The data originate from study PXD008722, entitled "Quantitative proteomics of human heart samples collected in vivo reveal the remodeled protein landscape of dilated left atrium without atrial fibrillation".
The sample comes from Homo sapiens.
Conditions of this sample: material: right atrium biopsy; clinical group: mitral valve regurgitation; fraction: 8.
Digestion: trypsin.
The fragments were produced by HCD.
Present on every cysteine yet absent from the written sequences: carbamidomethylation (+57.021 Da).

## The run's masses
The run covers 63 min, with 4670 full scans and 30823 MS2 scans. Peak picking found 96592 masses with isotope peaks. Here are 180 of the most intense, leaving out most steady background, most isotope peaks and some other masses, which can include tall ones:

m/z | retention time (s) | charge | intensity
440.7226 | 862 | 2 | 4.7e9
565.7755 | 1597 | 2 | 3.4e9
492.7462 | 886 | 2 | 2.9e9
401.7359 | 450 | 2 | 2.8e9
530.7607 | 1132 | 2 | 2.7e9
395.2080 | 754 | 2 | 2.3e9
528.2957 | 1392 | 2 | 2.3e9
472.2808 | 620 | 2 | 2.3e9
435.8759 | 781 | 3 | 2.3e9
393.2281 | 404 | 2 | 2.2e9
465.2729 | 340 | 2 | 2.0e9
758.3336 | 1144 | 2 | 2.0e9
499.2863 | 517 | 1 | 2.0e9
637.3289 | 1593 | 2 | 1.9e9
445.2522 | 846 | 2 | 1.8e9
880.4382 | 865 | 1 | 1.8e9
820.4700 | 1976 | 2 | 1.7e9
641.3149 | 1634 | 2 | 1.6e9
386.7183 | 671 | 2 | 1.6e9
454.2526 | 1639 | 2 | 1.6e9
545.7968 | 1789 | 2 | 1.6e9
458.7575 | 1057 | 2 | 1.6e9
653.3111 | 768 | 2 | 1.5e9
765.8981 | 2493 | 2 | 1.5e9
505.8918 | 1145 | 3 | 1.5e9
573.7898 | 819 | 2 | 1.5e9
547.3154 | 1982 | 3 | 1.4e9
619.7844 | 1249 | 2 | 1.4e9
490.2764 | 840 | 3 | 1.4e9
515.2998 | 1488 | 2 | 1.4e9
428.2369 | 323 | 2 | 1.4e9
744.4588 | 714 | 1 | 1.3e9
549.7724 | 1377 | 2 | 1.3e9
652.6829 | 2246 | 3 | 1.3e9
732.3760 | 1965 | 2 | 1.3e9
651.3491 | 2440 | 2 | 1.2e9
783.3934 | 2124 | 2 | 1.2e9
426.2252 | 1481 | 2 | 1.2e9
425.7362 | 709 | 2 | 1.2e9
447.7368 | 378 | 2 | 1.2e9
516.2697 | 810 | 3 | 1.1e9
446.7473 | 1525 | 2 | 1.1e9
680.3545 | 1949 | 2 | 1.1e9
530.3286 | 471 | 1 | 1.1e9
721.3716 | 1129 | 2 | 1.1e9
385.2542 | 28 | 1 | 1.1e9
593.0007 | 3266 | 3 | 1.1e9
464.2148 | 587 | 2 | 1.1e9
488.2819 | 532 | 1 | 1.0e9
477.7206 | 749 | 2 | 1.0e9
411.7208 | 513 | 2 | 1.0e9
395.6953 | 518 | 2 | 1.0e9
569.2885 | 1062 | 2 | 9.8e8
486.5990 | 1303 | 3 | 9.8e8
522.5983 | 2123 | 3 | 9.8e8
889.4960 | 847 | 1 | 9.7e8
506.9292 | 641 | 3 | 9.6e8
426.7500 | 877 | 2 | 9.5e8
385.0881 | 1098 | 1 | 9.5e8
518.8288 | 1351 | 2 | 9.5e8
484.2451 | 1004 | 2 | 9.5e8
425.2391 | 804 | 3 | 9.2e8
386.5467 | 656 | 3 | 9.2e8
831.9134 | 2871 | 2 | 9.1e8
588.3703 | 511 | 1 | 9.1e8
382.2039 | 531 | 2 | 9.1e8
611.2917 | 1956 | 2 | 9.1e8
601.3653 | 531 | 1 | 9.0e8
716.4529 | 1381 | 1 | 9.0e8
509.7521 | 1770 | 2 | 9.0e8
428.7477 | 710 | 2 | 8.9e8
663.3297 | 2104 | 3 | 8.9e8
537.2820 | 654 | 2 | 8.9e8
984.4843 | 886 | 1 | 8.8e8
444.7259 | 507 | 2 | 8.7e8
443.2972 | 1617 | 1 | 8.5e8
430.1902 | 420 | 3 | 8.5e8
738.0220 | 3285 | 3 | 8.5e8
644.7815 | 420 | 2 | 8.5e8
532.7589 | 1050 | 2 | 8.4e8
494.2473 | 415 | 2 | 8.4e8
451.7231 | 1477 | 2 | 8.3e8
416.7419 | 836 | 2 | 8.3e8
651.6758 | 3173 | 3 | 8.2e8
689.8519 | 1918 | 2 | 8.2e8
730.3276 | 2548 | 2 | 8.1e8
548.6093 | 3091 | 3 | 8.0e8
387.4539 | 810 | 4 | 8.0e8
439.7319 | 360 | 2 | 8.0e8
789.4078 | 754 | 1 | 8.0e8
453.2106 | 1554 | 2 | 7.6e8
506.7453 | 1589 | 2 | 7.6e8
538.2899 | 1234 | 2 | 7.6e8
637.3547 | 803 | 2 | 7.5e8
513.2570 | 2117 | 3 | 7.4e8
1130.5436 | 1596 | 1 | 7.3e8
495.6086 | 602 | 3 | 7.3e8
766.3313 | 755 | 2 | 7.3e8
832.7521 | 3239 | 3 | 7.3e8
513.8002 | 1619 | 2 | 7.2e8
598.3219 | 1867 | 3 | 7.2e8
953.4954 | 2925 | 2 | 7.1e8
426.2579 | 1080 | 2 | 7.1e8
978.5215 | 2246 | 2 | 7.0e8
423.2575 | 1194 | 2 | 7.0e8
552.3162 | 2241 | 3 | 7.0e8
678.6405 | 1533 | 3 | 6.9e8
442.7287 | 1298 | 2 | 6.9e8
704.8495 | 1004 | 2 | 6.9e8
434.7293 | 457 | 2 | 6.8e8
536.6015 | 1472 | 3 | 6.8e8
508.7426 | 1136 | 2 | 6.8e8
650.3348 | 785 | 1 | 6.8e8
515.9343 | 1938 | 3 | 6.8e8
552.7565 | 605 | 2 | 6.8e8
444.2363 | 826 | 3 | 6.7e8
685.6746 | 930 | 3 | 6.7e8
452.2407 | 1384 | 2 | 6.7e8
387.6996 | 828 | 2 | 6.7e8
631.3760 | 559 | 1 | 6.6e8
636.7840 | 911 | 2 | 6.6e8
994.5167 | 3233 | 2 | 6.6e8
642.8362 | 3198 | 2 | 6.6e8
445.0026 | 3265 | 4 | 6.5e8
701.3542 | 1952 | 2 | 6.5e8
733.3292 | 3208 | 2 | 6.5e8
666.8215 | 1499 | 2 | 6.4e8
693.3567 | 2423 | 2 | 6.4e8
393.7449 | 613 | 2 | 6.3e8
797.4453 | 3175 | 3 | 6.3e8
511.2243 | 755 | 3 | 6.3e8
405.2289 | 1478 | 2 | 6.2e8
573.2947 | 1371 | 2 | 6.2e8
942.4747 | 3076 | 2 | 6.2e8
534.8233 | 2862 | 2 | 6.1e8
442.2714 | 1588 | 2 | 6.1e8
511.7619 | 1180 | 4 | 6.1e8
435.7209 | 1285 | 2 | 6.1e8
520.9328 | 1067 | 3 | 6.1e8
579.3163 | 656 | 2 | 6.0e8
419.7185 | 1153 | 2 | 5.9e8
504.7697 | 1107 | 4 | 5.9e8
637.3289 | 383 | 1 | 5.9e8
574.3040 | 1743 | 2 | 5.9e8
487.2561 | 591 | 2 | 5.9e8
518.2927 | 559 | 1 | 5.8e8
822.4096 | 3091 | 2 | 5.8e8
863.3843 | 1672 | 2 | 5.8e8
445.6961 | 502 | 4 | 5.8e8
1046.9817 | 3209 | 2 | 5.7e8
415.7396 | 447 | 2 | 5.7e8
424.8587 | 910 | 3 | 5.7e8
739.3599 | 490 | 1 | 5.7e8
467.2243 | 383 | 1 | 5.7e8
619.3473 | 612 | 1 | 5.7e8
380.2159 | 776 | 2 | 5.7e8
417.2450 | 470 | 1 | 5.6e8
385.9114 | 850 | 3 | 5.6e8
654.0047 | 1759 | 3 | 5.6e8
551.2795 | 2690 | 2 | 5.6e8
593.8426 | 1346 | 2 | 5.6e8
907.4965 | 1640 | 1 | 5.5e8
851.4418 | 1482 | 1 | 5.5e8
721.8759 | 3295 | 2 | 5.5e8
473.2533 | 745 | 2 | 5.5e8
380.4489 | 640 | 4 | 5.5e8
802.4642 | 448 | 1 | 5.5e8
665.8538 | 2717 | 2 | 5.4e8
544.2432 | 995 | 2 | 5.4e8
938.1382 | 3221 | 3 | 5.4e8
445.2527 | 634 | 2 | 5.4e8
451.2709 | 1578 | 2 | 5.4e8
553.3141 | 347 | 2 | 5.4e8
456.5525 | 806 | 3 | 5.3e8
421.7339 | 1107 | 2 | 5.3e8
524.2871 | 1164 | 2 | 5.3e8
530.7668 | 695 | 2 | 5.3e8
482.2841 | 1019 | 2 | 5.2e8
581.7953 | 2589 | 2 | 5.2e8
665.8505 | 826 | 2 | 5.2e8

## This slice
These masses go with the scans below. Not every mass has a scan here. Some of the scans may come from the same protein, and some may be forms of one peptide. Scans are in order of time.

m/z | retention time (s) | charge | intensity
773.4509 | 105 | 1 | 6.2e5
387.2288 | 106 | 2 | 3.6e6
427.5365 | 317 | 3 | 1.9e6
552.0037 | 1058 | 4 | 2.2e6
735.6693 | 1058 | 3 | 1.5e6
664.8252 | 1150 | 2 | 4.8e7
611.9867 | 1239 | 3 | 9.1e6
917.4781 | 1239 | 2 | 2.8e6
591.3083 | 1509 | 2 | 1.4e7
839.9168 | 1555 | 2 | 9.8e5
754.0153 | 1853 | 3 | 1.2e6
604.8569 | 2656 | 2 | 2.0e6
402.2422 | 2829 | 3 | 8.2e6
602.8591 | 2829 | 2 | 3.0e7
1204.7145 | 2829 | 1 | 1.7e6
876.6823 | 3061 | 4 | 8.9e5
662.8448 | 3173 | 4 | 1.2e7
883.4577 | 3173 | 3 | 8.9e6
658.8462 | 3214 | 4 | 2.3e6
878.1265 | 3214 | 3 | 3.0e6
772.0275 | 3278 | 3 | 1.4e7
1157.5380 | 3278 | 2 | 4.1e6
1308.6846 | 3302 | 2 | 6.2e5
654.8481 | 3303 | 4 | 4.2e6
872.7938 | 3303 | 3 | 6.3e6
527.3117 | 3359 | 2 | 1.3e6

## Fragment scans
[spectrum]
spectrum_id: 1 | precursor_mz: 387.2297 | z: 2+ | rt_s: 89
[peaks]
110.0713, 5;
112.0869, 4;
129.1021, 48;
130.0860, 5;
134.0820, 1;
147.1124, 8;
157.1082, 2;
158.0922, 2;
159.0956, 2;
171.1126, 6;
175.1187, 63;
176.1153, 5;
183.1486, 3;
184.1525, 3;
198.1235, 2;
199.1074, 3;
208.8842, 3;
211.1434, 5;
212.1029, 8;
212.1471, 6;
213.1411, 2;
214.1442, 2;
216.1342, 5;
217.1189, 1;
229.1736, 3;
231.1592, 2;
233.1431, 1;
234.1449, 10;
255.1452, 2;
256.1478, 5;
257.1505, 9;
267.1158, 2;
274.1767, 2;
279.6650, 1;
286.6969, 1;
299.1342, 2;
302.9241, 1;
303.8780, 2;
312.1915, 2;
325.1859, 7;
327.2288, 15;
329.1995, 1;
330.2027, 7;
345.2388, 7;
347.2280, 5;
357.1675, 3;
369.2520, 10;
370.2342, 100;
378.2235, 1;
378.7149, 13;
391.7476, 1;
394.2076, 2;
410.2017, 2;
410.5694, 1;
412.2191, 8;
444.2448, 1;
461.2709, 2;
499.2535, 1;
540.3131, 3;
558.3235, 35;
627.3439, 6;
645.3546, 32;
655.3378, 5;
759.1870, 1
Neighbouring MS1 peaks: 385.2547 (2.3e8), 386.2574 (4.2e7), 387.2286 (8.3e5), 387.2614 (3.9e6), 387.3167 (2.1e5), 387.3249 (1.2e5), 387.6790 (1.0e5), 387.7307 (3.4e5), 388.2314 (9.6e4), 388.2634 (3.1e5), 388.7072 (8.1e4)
Putative IDs:
1. KSPNLSK, probability 99%
Protein: 26S proteasome non-ATPase regulatory subunit 8 (PSMD8, P48556) (or a close relative)
Ions assigned:
129.10: y1-H2O
130.09: y1-NH3
147.11: y1
198.12: b2-H2O
199.11: b2-NH3
216.13: b2
217.12: y2-NH3
234.14: y2
279.67: y5++
299.13: int SPN
325.19: int PNL
330.20: y3-NH3
347.23: y3
378.22: parent-H2O++
378.71: parent-NH3++
410.20: b4-NH3
412.22: int SPNL
444.24: y4-NH3
461.27: y4
540.31: b5
558.32: y5
627.34: b6
645.35: y6

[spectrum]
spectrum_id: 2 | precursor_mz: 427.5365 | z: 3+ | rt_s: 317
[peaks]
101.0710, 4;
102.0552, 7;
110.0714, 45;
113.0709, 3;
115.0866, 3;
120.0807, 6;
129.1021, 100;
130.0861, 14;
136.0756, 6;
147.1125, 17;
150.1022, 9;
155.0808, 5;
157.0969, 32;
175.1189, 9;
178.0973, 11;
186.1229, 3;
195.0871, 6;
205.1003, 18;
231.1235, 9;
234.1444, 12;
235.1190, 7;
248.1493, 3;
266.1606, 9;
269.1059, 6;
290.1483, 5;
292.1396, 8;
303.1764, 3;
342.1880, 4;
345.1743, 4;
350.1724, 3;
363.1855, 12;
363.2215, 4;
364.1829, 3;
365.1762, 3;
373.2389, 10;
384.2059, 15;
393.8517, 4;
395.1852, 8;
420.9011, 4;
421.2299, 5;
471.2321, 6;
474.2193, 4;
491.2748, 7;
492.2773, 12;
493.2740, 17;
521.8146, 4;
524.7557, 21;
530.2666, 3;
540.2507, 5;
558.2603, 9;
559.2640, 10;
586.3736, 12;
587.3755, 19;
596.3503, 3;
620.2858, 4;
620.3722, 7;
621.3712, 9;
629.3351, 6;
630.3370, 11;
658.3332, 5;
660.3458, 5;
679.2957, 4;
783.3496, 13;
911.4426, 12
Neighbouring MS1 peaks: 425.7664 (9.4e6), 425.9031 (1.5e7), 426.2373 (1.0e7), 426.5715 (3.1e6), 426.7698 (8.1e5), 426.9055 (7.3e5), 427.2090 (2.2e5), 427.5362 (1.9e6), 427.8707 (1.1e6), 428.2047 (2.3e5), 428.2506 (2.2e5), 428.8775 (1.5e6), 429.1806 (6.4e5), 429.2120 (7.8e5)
Putative IDs:
1. TMHKYEQESK, probability 99%
Protein: HBS1-like protein (HBS1L, Q9Y450)
Ions assigned:
101.07: Imm-Q
102.06: Imm-E
110.07: Imm-H
129.10: y1-H2O
130.09: y1-NH3
136.08: Imm-Y
147.11: y1
205.10: a2
234.14: y2
345.17: y3-H2O
350.17: y8+++
363.19: y3
393.85: y9+++
474.22: y4-NH3
524.76: y8++
620.29: y5
783.35: y6
911.44: y7

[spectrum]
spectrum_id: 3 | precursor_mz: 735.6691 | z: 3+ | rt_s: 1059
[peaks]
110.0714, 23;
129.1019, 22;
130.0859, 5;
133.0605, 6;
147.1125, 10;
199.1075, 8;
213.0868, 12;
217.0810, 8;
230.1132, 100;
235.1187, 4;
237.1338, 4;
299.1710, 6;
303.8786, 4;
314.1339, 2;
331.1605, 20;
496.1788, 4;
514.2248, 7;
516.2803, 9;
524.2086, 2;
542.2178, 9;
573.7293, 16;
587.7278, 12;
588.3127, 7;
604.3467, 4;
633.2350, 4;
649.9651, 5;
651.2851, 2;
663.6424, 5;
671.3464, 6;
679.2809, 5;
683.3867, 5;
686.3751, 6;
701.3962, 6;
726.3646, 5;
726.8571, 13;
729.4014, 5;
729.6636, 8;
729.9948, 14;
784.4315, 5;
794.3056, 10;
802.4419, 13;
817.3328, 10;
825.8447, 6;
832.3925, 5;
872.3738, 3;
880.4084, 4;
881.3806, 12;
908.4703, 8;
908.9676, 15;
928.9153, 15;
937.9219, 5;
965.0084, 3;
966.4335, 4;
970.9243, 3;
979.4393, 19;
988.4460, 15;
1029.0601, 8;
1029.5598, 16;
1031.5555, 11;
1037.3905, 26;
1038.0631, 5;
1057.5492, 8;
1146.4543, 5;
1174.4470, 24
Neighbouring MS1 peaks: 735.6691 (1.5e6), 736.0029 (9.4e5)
Putative IDs:
1. TDTSHHDQDHPTFNKITPN, probability 99%
Protein: Alpha-1-antitrypsin (SERPINA1, P01009)
Ions assigned:
110.07: Imm-H
133.06: y1
199.11: int PT
213.09: y2-NH3
217.08: b2
230.11: y2
235.12: int HP
314.13: y3-NH3
331.16: y3
496.18: int HDQD
514.22: a5
516.28: y9++
524.21: b5-H2O
542.22: b5
587.73: b10++
588.31: int PTFNK
651.29: a6
663.64: y17+++
679.28: b6
686.38: y6
701.40: int PTFNKI
729.66: parent-H2O+++
729.99: parent-NH3+++
794.31: b7
817.33: b14++
832.39: y14++
872.37: b15-H2O++
881.38: b15++
928.92: b16-H2O++
937.92: b16++
979.44: b17-H2O++
988.45: b17++
1031.56: y9
1037.39: b9
1146.45: a10
1174.45: b10

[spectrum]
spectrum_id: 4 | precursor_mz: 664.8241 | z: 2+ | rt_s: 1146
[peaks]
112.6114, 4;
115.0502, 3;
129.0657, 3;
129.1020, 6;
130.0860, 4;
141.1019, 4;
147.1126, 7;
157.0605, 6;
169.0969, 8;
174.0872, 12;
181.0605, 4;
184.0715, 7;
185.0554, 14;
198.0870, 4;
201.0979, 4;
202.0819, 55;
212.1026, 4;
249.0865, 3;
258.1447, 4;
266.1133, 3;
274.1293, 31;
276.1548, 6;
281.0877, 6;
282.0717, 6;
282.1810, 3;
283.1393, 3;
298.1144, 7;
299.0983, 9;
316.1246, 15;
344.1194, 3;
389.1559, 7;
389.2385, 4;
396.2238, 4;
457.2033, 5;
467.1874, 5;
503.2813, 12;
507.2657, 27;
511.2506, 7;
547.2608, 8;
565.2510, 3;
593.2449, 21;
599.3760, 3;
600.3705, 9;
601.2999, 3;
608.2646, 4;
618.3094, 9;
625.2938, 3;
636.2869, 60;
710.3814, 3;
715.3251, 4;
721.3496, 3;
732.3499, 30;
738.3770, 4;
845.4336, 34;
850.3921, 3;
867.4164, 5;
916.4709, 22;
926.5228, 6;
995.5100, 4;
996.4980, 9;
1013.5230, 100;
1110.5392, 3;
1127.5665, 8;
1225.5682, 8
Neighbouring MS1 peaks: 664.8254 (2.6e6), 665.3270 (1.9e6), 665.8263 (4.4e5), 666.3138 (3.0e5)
Putative IDs:
1. NSNPALNDNLEK, probability 99%
Protein: Chloride intracellular channel protein 1 (CLIC1, O00299)
Ions assigned:
129.10: y1-H2O
130.09: y1-NH3
141.10: int PA-CO
147.11: y1
169.10: int PA
174.09: a2
184.07: b2-H2O
185.06: b2-NH3
202.08: b2
212.10: int NP
258.14: y2-H2O
276.15: y2
282.18: int PAL
283.14: int NPA
298.11: b3-H2O
299.10: b3-NH3
316.12: b3
344.12: int NDN
389.24: y3
396.22: int NPAL
457.20: int LNDN
467.19: b5-NH3
503.28: y4
507.27: y9++
511.25: int PALND
618.31: y5
625.29: int PALNDN
715.33: y6-NH3
732.35: y6
845.43: y7
916.47: y8
995.51: y9-H2O
996.50: y9-NH3
1013.52: y9
1110.54: y10-NH3
1127.57: y10

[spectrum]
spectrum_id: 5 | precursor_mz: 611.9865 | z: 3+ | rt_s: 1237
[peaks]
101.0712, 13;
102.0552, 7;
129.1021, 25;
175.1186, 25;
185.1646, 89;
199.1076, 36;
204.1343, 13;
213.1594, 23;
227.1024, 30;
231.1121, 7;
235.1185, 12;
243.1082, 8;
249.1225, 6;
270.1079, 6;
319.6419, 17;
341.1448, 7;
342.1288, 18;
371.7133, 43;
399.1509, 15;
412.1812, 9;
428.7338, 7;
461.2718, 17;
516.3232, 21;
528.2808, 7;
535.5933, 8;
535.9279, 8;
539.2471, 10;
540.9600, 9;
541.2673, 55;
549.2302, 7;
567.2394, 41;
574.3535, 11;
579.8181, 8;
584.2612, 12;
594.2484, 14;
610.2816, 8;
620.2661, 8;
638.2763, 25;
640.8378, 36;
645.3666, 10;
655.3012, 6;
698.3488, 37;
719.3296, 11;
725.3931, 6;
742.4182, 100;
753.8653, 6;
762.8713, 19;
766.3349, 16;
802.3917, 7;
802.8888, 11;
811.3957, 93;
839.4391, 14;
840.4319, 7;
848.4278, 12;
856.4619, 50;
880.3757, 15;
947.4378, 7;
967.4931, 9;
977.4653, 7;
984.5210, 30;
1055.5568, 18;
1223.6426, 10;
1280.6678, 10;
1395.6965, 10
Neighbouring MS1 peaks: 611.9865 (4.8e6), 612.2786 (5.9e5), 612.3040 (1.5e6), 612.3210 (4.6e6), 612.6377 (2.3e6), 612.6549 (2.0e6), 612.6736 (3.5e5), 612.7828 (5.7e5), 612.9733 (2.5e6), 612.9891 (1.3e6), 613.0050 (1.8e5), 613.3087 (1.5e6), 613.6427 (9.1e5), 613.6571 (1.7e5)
Putative IDs:
1. VIPEDGPAAQNPENVKR, probability 99%
Protein: 2-oxoglutarate dehydrogenase complex component E1 (OGDH, Q02218)
Ions assigned:
101.07: Imm-Q
102.06: Imm-E
175.12: y1
185.16: a2
199.11: int PE-CO
213.16: b2
227.10: int PE
243.11: int QN
270.11: int DGP
341.14: int NPE
342.13: int PED
371.71: y6++
399.15: int PEDG
428.73: y7++
516.32: y4
528.28: y9++
541.27: y15+++
567.24: int PEDGPA
640.84: y12++
645.37: y5
698.35: y13++
725.39: y6-NH3
742.42: y6
753.87: y14-H2O++
762.87: y14++
802.39: y15-H2O++
802.89: y15-NH3++
811.40: y15++
839.44: y7-NH3
856.46: y7
967.49: y8-NH3
984.52: y8
1055.56: y9
1223.64: y11
1280.67: y12
1395.70: y13

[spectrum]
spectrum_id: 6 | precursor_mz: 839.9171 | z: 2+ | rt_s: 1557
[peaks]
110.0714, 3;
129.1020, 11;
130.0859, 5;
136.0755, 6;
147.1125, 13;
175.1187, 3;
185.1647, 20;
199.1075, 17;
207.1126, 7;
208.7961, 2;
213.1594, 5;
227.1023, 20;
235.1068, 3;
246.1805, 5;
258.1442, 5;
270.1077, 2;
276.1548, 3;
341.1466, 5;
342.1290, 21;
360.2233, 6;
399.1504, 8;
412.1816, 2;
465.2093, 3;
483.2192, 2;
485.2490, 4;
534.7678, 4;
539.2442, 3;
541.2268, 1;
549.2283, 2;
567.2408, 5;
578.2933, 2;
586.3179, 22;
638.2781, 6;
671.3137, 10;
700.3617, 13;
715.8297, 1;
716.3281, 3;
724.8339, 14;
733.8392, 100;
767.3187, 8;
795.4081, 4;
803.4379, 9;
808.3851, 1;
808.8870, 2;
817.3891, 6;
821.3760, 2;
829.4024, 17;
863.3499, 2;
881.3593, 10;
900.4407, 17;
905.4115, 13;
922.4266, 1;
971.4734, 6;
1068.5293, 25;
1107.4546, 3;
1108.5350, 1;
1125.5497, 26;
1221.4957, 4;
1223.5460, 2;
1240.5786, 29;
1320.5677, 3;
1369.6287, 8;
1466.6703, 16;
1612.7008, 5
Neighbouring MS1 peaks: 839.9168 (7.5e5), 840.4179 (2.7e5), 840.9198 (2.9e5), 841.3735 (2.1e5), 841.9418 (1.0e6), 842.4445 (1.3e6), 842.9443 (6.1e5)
Relative to scan 5, this peptide measures about 155.12 Da lighter. Recurring here: scan 5's b2. Shifted by that mass: that scan's y8 to 829.40 (y7 here), y9 to 900.44 (y8 here), y11 to 1068.53 (y10 here), y12 to 1125.55 (y11 here), y13 to 1240.58 (y12 here).
Putative IDs:
1. VIPEDGPAAQ(+0.98)NPENVK, probability 95%
Protein: 2-oxoglutarate dehydrogenase complex component E1 (OGDH, Q02218)
Ions assigned:
129.10: y1-H2O
130.09: y1-NH3
147.11: y1
185.16: a2
199.11: int PE-CO
213.16: b2
227.10: int PE
246.18: y2
270.11: int DGP
341.15: int Q(+0.98)NP
342.13: int PED
360.22: y3
399.15: int PEDG
412.18: int AQ(+0.98)NP
483.22: int PAAQ(+0.98)N
534.77: y10++
567.24: int PEDGPA
586.32: y5
700.36: y6
724.83: y14-H2O++
733.84: y14++
829.40: y7
900.44: y8
971.47: y9
1068.53: y10
1125.55: y11
1223.55: y12-NH3
1240.58: y12
1369.63: y13
1466.67: y14

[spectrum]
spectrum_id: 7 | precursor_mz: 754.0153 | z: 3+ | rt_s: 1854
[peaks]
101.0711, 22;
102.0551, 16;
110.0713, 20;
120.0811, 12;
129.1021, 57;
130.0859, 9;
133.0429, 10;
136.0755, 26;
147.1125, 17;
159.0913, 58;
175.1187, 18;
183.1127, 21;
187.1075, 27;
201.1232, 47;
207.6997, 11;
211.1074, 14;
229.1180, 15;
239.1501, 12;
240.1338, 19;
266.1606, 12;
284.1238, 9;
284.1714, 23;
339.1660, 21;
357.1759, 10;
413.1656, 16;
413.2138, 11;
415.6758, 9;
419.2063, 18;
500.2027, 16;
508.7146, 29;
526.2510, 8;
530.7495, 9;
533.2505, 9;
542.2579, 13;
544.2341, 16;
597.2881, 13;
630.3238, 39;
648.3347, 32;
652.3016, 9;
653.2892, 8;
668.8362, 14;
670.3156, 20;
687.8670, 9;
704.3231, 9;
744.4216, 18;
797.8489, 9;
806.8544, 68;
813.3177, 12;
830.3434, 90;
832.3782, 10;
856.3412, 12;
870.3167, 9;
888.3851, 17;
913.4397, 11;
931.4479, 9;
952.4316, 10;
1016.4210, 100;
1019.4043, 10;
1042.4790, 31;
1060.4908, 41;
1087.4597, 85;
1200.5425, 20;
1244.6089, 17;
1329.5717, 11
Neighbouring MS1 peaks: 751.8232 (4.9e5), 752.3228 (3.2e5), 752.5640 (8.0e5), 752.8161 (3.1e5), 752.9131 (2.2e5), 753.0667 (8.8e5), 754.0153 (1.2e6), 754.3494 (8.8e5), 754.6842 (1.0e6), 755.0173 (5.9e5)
Putative IDs:
1. EVQKYPN(+0.98)AELAWCQEEHK, probability 90%
Protein: 2-oxoglutarate dehydrogenase complex component E1 (OGDH, Q02218)
Ions assigned:
101.07: Imm-Q
102.06: a1
110.07: Imm-H
129.10: y1-H2O
130.09: y1-NH3
133.04: Imm-C(cam)
136.08: Imm-Y
147.11: y1
159.09: Imm-W
201.12: a2
211.11: b2-H2O
229.12: b2
266.16: y2-H2O
284.12: int PN(+0.98)A
284.17: y2
339.17: b3-H2O
357.18: b3
413.17: int PN(+0.98)AE
413.21: y3
415.68: y6++
500.20: y7-NH3++
508.71: y7++
526.25: int PN(+0.98)AEL
530.75: b9++
542.26: y4
544.23: y8++
597.29: int PN(+0.98)AELA
630.32: b5-H2O
648.33: b5
652.30: y5-H2O
653.29: y5-NH3
670.32: y5
797.85: y13-H2O++
806.85: y13++
813.32: y6-NH3
830.34: y6
888.39: y14++
913.44: b8-H2O
931.45: b8
952.43: y15++
1016.42: y7
1042.48: b9-H2O
1060.49: b9
1087.46: y8
1200.54: y9
1244.61: b11

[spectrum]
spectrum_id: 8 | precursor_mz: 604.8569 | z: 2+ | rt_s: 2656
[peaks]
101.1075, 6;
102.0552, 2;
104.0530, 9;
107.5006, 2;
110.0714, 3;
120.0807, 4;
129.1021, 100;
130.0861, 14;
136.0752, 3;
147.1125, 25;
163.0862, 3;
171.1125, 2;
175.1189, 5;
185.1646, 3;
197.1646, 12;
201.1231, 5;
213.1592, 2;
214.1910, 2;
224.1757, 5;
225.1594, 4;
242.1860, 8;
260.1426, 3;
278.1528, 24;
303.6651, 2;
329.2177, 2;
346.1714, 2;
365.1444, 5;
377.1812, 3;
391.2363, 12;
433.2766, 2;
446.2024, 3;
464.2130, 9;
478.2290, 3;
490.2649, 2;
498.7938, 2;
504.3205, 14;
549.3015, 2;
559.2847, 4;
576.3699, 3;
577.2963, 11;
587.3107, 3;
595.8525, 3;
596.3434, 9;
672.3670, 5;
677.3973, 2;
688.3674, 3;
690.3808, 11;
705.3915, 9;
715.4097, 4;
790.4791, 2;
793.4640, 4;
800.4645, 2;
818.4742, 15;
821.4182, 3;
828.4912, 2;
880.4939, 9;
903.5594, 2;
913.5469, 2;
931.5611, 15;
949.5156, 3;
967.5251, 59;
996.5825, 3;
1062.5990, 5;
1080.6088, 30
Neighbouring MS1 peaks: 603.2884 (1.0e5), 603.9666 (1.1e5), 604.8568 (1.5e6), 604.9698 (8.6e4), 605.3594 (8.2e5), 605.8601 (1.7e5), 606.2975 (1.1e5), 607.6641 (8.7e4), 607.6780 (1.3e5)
Putative IDs:
1. KLSSW(+3.99)VLLMK, probability 90%
Protein: Alpha-1-antitrypsin (SERPINA1, P01009)
Ions assigned:
101.11: a1
104.05: Imm-M
129.10: y1-H2O
130.09: y1-NH3
147.11: y1
185.16: int VL-CO
201.12: int LS
213.16: int VL
214.19: a2
224.18: b2-H2O
225.16: b2-NH3
242.19: b2
260.14: y2-H2O
278.15: y2
303.67: b5++
329.22: b3
365.14: int SSW(+3.99)
377.18: int SW(+3.99)V
391.24: y3
464.21: int SSW(+3.99)V
478.23: int LSSW(+3.99)
490.26: int SW(+3.99)VL
504.32: y4
595.85: parent-H2O++
596.34: parent-NH3++
677.40: a6
688.37: b6-NH3
705.39: b6
790.48: a7
793.46: y6
800.46: b7-H2O
818.47: b7
880.49: y7
903.56: a8
913.55: b8-H2O
931.56: b8
949.52: y8-H2O
967.53: y8
1062.60: b9
1080.61: y9

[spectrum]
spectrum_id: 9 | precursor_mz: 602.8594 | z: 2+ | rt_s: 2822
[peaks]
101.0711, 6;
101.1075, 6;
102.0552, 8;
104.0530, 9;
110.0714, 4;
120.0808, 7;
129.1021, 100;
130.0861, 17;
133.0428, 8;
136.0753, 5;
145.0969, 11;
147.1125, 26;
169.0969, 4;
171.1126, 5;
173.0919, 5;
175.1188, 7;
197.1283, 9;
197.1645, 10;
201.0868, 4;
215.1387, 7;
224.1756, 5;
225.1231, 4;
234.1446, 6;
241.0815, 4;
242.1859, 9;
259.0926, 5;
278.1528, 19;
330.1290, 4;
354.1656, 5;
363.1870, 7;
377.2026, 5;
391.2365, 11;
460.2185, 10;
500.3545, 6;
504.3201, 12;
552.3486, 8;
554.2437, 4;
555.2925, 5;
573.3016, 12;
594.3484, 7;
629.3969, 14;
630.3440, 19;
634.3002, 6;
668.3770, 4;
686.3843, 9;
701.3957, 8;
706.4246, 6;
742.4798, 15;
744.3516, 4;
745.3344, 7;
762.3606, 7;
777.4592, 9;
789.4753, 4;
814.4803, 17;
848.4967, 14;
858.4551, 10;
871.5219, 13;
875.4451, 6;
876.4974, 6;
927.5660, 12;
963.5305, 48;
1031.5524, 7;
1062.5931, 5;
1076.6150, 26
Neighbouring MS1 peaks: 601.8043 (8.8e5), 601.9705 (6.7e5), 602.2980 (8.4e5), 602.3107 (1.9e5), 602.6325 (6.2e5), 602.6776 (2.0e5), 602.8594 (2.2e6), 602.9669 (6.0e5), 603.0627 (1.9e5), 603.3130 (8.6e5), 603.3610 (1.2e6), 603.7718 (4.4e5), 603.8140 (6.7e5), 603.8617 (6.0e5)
Relative to scan 8, the neutral mass is about 3.99 Da lighter. Shared peaks include scan 8's b2, y1, y2, y3 and y4. Shifted by that mass: scan 8's b6 to 701.40, b7 to 814.48, b8 to 927.57, y7 to 876.50, y8 to 963.53.
Putative IDs:
1. KLSSWVLLMK, probability 99%
Protein: Alpha-1-antitrypsin (SERPINA1, P01009)
Ions assigned:
101.11: a1
104.05: Imm-M
129.10: y1-H2O
130.09: y1-NH3
147.11: y1
224.18: b2-H2O
242.19: b2
278.15: y2
391.24: y3
460.22: int SSWV
504.32: y4
594.35: parent-NH3++
701.40: b6
814.48: b7
876.50: y7
927.57: b8
963.53: y8
1076.62: y9
Likely also present: SSCELEVLLR, charge 2, m/z 603.31; its peaks: y1 175.12, y4 500.35, y5 629.40, y6 742.48, y7 871.52, y8 1031.55

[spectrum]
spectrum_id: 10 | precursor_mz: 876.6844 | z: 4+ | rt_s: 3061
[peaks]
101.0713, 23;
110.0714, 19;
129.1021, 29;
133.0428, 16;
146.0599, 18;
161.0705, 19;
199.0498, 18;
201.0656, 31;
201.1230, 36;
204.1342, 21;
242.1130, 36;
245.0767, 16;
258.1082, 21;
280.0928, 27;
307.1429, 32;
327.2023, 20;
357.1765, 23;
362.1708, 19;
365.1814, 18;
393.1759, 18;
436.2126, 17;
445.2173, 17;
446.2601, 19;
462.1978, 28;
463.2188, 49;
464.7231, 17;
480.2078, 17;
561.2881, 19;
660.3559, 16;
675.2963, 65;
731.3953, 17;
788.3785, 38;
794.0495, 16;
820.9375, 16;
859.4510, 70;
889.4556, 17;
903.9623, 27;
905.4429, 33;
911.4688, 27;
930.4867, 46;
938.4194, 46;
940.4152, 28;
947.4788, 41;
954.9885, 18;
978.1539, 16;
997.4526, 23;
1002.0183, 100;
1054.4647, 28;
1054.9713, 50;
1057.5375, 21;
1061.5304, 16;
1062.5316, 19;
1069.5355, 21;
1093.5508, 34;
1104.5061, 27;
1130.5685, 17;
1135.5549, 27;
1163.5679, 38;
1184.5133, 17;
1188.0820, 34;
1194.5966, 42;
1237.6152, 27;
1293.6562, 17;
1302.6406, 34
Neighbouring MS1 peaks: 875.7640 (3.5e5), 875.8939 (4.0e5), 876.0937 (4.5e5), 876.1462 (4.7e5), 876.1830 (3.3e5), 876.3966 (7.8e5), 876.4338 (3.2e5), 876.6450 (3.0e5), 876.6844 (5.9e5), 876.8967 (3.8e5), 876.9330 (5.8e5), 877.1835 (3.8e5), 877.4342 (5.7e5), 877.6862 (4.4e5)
Putative IDs:
1. W(+31.99)SGPLSLQEVDEQPQHPLHVTYAGAAVDELGK, probability 80%
Protein: Phosphatidylethanolamine-binding protein 1 (PEBP1, P30086), if the peptide is right
Ions assigned:
101.07: Imm-Q
110.07: Imm-H
129.10: y1-H2O
204.13: y2
242.11: int SGP
357.18: int QEV
393.18: int TYAG
446.26: y4
561.29: y5
660.36: y6
731.40: y7
820.94: y16++
859.45: y9
889.46: y17++
930.49: y10
1002.02: y19++
1057.54: y20-NH3++
1093.55: y11
1130.57: y21++
1188.08: y22++
1194.60: y12
1237.62: y23++
1293.66: y13

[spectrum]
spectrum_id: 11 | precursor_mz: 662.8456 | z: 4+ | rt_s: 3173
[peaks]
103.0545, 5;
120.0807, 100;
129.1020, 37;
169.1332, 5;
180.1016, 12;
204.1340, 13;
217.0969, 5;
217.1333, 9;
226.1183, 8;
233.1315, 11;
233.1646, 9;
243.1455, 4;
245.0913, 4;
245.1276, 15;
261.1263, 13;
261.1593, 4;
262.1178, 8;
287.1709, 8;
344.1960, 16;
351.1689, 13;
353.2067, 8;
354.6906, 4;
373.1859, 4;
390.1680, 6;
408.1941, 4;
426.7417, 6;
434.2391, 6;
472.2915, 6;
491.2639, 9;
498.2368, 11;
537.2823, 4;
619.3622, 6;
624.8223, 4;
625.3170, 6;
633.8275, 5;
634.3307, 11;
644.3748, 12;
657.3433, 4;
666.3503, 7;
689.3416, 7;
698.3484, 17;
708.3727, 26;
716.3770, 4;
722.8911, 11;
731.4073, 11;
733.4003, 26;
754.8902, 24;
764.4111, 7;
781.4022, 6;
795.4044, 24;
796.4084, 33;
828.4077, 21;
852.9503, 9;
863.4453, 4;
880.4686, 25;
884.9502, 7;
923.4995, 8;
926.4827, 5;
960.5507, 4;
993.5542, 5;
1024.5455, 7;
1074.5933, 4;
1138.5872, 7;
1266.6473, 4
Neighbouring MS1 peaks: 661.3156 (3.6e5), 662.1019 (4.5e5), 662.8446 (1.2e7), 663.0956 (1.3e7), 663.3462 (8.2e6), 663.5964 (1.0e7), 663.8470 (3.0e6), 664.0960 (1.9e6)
Putative IDs:
1. FNKPFVFLM(+15.99)IEQNTKSPLFM(+15.99)GK, probability 99%
Protein: Alpha-1-antitrypsin (SERPINA1, P01009)
Ions assigned:
120.08: Imm-F
129.10: y1-H2O
204.13: y2
217.13: int PF-CO
233.13: int LM(+15.99)-CO
233.16: int FL-CO
243.15: int NK
245.09: b2-NH3
245.13: int PF
261.13: int LM(+15.99)
261.16: int FL
262.12: b2
287.17: y3-CH4SO
344.20: int PFV
351.17: y3
354.69: y6++
373.19: b3-NH3
390.17: int M(+15.99)IE
408.19: int FLM(+15.99)
434.24: y4-CH4SO
472.29: int KPFV
491.26: int PFVF
498.24: y4
624.82: y11-H2O++
625.32: y11-NH3++
633.83: y11++
634.33: b5
644.37: y6-CH4SO
666.35: y12-CH4SO++
689.34: y12-H2O++
698.35: y12++
708.37: y6
716.38: b6-NH3
722.89: y13-CH4SO++
731.41: y7-CH4SO
733.40: b6
754.89: y13++
795.40: y7
796.41: y14-CH4SO++
828.41: y14++
852.95: y15-CH4SO++
880.47: b7
884.95: y15++
923.50: y8
960.55: y9-CH4SO
993.55: b8
1024.55: y9
1074.59: y10-CH4SO
1138.59: y10
1266.65: y11

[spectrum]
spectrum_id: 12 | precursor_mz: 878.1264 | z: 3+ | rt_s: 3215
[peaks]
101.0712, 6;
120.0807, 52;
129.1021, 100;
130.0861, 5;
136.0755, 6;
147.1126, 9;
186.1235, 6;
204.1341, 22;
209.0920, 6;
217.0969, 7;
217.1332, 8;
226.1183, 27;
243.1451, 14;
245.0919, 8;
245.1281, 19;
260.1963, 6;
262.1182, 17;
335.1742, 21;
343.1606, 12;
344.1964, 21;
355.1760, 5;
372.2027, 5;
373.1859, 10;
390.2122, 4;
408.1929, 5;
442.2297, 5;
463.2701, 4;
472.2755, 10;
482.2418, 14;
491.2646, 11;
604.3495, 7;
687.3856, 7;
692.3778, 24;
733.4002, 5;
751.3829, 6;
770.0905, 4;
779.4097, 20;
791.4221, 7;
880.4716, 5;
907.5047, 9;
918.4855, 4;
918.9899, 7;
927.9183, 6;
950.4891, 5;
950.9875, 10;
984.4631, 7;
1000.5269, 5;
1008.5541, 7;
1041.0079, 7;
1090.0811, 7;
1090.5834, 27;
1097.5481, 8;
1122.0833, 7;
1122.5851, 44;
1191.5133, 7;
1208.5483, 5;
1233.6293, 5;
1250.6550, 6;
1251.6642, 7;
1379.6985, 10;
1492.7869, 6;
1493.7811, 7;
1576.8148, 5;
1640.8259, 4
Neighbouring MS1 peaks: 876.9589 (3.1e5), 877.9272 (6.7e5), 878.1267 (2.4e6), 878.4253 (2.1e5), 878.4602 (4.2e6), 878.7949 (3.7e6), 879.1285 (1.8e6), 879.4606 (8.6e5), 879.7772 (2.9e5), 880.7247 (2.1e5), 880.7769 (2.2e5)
Compared with scan 11, the neutral mass is about 16.00 Da lighter. The peaks in common include that scan's b2, b6, b7 and y2. Moved by the same mass: scan 11's y3 to 335.17, y4 to 482.24, y6 to 692.38, y7 to 779.41, y8 to 907.50.
Putative IDs:
1. FNKPFVFLM(+15.99)IEQNTKSPLFMGK, probability 99%
Protein: Alpha-1-antitrypsin (SERPINA1, P01009)
Ions assigned:
101.07: Imm-Q
120.08: Imm-F
129.10: y1-H2O
130.09: y1-NH3
147.11: y1
186.12: y2-H2O
204.13: y2
217.13: int PF-CO
243.15: int NK
245.09: b2-NH3
245.13: int PF
262.12: b2
335.17: y3
344.20: int PFV
372.20: b3-H2O
373.19: b3-NH3
390.21: b3
408.19: int FLM(+15.99)
482.24: y4
491.26: int PFVF
604.35: int PFVFL
692.38: y6
733.40: b6
751.38: int PFVFLM(+15.99)
779.41: y7
880.47: b7
907.50: y8
918.49: b15-H2O++
918.99: b15-H2O++ 13C
950.49: y16++
950.99: y16++ 13C
1008.55: y9
1090.08: y19-CH4SO++
1122.08: y19++
1233.63: y11-NH3
1250.66: y11
1251.66: y11 13C
1379.70: y12
1492.79: y13
1493.78: y13 13C

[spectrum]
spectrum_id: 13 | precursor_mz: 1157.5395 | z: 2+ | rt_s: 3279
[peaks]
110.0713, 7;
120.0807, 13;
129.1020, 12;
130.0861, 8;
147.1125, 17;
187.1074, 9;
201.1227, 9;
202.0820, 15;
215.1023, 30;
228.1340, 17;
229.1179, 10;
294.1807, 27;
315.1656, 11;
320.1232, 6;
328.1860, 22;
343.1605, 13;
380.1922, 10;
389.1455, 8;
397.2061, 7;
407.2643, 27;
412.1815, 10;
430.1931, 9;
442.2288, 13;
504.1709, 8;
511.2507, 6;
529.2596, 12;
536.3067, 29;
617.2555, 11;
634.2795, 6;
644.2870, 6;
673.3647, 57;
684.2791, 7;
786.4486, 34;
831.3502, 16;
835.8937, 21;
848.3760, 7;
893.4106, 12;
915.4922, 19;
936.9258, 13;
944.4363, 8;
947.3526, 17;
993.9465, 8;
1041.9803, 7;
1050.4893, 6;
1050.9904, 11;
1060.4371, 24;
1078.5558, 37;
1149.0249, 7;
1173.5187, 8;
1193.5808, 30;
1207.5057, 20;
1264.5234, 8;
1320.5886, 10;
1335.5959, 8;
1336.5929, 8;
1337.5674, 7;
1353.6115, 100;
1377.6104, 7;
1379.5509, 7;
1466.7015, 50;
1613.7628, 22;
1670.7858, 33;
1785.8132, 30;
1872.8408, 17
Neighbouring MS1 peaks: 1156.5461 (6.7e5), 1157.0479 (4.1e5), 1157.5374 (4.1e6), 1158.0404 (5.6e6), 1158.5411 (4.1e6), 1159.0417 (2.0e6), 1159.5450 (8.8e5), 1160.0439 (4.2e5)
Putative IDs:
1. VDLNSN(+0.98)GFICDYELHELFK, probability 99%
Protein: Plastin-3 (PLS3, P13797)
Ions assigned:
110.07: Imm-H
120.08: Imm-F
129.10: y1-H2O
130.09: y1-NH3
147.11: y1
187.11: a2
201.12: int DL-CO
202.08: int NS
215.10: b2
228.13: int LN
229.12: int DL
294.18: y2
315.17: int LNS
320.12: int N(+0.98)GF
328.19: b3
343.16: int DLN
380.19: int ELH
389.15: int ICD
407.26: y3
430.19: int DLNS
442.23: b4
511.25: b5-H2O
529.26: b5
536.31: y4
644.29: b6
673.36: y5
684.28: b7-NH3
786.45: y6
831.35: b8-NH3
835.89: y13++
848.38: b8
893.41: y14++
915.49: y7
936.93: y15++
944.44: b9-NH3
993.95: y16++
1041.98: y17-NH3++
1050.49: y17++
1050.99: y17++ 13C
1078.56: y8
1149.02: parent-NH3++
1193.58: y9
1335.60: y10-H2O
1336.59: y10-NH3
1353.61: y10
1466.70: y11
1613.76: y12
1670.79: y13
1785.81: y14
1872.84: y15

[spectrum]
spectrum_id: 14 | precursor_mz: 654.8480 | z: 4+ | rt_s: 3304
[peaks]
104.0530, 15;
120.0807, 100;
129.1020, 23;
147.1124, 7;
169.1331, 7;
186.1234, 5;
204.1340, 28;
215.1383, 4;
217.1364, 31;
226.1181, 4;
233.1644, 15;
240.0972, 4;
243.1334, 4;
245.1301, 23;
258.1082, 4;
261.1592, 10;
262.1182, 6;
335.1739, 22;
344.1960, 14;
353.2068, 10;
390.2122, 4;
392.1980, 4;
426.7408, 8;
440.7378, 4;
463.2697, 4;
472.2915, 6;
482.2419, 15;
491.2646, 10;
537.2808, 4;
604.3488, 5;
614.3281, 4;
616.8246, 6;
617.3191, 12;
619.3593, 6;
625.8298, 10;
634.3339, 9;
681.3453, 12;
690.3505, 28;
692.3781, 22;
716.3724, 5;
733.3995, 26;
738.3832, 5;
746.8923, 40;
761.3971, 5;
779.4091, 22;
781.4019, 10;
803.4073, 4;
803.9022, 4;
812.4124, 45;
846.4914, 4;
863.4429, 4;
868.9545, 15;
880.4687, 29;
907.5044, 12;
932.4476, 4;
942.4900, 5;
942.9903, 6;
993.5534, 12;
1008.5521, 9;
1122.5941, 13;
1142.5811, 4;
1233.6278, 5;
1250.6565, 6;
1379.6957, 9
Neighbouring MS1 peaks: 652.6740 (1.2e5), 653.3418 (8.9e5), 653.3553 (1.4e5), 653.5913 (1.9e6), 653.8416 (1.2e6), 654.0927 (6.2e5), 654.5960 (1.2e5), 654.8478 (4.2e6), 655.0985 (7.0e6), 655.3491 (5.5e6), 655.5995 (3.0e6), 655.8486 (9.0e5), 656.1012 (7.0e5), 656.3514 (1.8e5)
Compared with scan 12, the neutral mass is about 15.99 Da lighter. Shared peaks include scan 12's y3, y4, y6, y7, y8, y9, y11 and y12. Shifted by that mass, divided by the ion's charge: that scan's y16++ to 942.49.
Putative IDs:
1. FNKPFVFLMIEQNTKSPLFMGK, probability 99%
Protein: Alpha-1-antitrypsin (SERPINA1, P01009)
Ions assigned:
104.05: Imm-M
120.08: Imm-F
129.10: y1-H2O
147.11: y1
186.12: y2-H2O
204.13: y2
215.14: int IE-CO
233.16: int FL-CO
240.10: int EQ-H2O
243.13: int IE
245.13: int PF
258.11: int EQ
261.16: int FL
262.12: b2
335.17: y3
344.20: int PFV
390.21: b3
392.20: int FLM
440.74: b7++
472.29: int KPFV
482.24: y4
491.26: int PFVF
604.35: int PFVFL
616.82: y11-H2O++
625.83: y11++
634.33: b5
681.35: y12-H2O++
690.35: y12++
692.38: y6
716.37: b6-NH3
733.40: b6
738.38: y13-NH3++
746.89: y13++
761.40: b19+++
779.41: y7
803.41: y14-H2O++
803.90: y14-NH3++
812.41: y14++
863.44: b7-NH3
868.95: y15++
880.47: b7
907.50: y8
942.49: y16++
942.99: y16++ 13C
993.55: b8
1008.55: y9
1122.59: y10
1233.63: y11-NH3
1250.66: y11
1379.70: y12

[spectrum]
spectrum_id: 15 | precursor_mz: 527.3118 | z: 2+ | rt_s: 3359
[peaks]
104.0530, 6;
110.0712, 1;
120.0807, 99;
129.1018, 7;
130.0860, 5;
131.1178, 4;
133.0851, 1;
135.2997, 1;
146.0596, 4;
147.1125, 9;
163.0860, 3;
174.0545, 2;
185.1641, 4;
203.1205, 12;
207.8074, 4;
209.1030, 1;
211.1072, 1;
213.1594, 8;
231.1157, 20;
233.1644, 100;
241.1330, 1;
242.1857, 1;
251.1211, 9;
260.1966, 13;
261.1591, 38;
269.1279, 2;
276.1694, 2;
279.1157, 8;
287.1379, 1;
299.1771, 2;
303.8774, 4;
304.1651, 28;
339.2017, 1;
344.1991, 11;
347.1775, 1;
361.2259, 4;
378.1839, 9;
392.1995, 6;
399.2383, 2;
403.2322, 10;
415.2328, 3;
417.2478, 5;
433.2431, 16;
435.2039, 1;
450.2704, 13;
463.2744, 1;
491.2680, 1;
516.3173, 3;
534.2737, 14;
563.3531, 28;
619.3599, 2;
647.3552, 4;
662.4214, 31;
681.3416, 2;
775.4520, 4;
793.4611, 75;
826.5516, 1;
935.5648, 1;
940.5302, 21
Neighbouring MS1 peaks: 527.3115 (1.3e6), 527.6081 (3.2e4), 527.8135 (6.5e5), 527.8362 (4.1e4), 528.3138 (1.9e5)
Putative IDs:
1. LFMVLW(+3.99)LK, probability 90%
Protein: Chloride intracellular channel protein 1 (CLIC1, O00299)
Ions assigned:
104.05: Imm-M
120.08: Imm-F
129.10: y1-H2O
130.09: y1-NH3
147.11: y1
185.16: int VL-CO
203.12: int MV-CO
213.16: int VL
231.12: int MV
233.16: a2
242.19: y2-H2O
251.12: int FM-CO
260.20: y2
261.16: b2
276.17: int LW(+3.99)-CO
279.12: int FM
304.17: int LW(+3.99)
344.20: int MVL
378.18: int FMV
392.20: b3
403.23: int VLW(+3.99)
417.25: int LW(+3.99)L
433.24: y3-NH3
450.27: y3
463.27: a4
491.27: b4
516.32: int VLW(+3.99)L
534.27: int MVLW(+3.99)
563.35: y4
662.42: y5
793.46: y6
940.53: y7

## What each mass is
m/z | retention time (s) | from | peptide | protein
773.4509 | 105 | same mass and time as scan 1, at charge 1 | KSPNLSK | PSMD8 (or a close relative)
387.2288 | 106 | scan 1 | KSPNLSK | PSMD8 (or a close relative)
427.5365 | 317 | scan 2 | TMHKYEQESK | HBS1L
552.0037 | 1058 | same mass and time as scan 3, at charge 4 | TDTSHHDQDHPTFNKITPN | SERPINA1
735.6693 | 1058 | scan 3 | TDTSHHDQDHPTFNKITPN | SERPINA1
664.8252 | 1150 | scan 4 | NSNPALNDNLEK | CLIC1
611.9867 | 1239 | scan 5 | VIPEDGPAAQNPENVKR | OGDH
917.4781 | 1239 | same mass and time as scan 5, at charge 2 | VIPEDGPAAQNPENVKR | OGDH
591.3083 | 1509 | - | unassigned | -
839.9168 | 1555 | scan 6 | VIPEDGPAAQ(+0.98)NPENVK | OGDH
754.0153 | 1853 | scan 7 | EVQKYPN(+0.98)AELAWCQEEHK | OGDH
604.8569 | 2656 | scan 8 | KLSSW(+3.99)VLLMK | SERPINA1
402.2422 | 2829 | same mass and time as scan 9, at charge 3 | KLSSWVLLMK | SERPINA1
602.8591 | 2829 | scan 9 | KLSSWVLLMK | SERPINA1
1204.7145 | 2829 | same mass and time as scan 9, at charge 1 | KLSSWVLLMK | SERPINA1
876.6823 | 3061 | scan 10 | W(+31.99)SGPLSLQEVDEQPQHPLHVTYAGAAVDELGK (uncertain) | PEBP1, if the peptide is right
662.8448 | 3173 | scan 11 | FNKPFVFLM(+15.99)IEQNTKSPLFM(+15.99)GK | SERPINA1
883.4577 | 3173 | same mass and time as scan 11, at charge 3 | FNKPFVFLM(+15.99)IEQNTKSPLFM(+15.99)GK | SERPINA1
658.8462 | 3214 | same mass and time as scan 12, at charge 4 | FNKPFVFLM(+15.99)IEQNTKSPLFMGK | SERPINA1
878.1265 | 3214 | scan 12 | FNKPFVFLM(+15.99)IEQNTKSPLFMGK | SERPINA1
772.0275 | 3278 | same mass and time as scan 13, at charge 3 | VDLNSN(+0.98)GFICDYELHELFK | PLS3
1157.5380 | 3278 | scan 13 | VDLNSN(+0.98)GFICDYELHELFK | PLS3
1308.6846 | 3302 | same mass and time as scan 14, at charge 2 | FNKPFVFLMIEQNTKSPLFMGK | SERPINA1
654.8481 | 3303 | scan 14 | FNKPFVFLMIEQNTKSPLFMGK | SERPINA1
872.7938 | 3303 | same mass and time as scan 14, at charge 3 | FNKPFVFLMIEQNTKSPLFMGK | SERPINA1
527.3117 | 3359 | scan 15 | LFMVLW(+3.99)LK | CLIC1

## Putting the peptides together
- Scans 3, 8, 9, 11, 12 and 14: 3 peptides of Alpha-1-antitrypsin (SERPINA1, P01009). These scans cover residues 35-53, 258-267 and 390-411 of its 418 residues.
- Scans 4 and 15: 2 peptides of Chloride intracellular channel protein 1 (CLIC1, O00299). These scans cover residues 30-37 and 120-131 of its 241 residues.
- Scans 5, 6 and 7: 3 peptides of 2-oxoglutarate dehydrogenase complex component E1 (OGDH, Q02218). These scans cover residues 884-900 and 944-961 of its 1023 residues.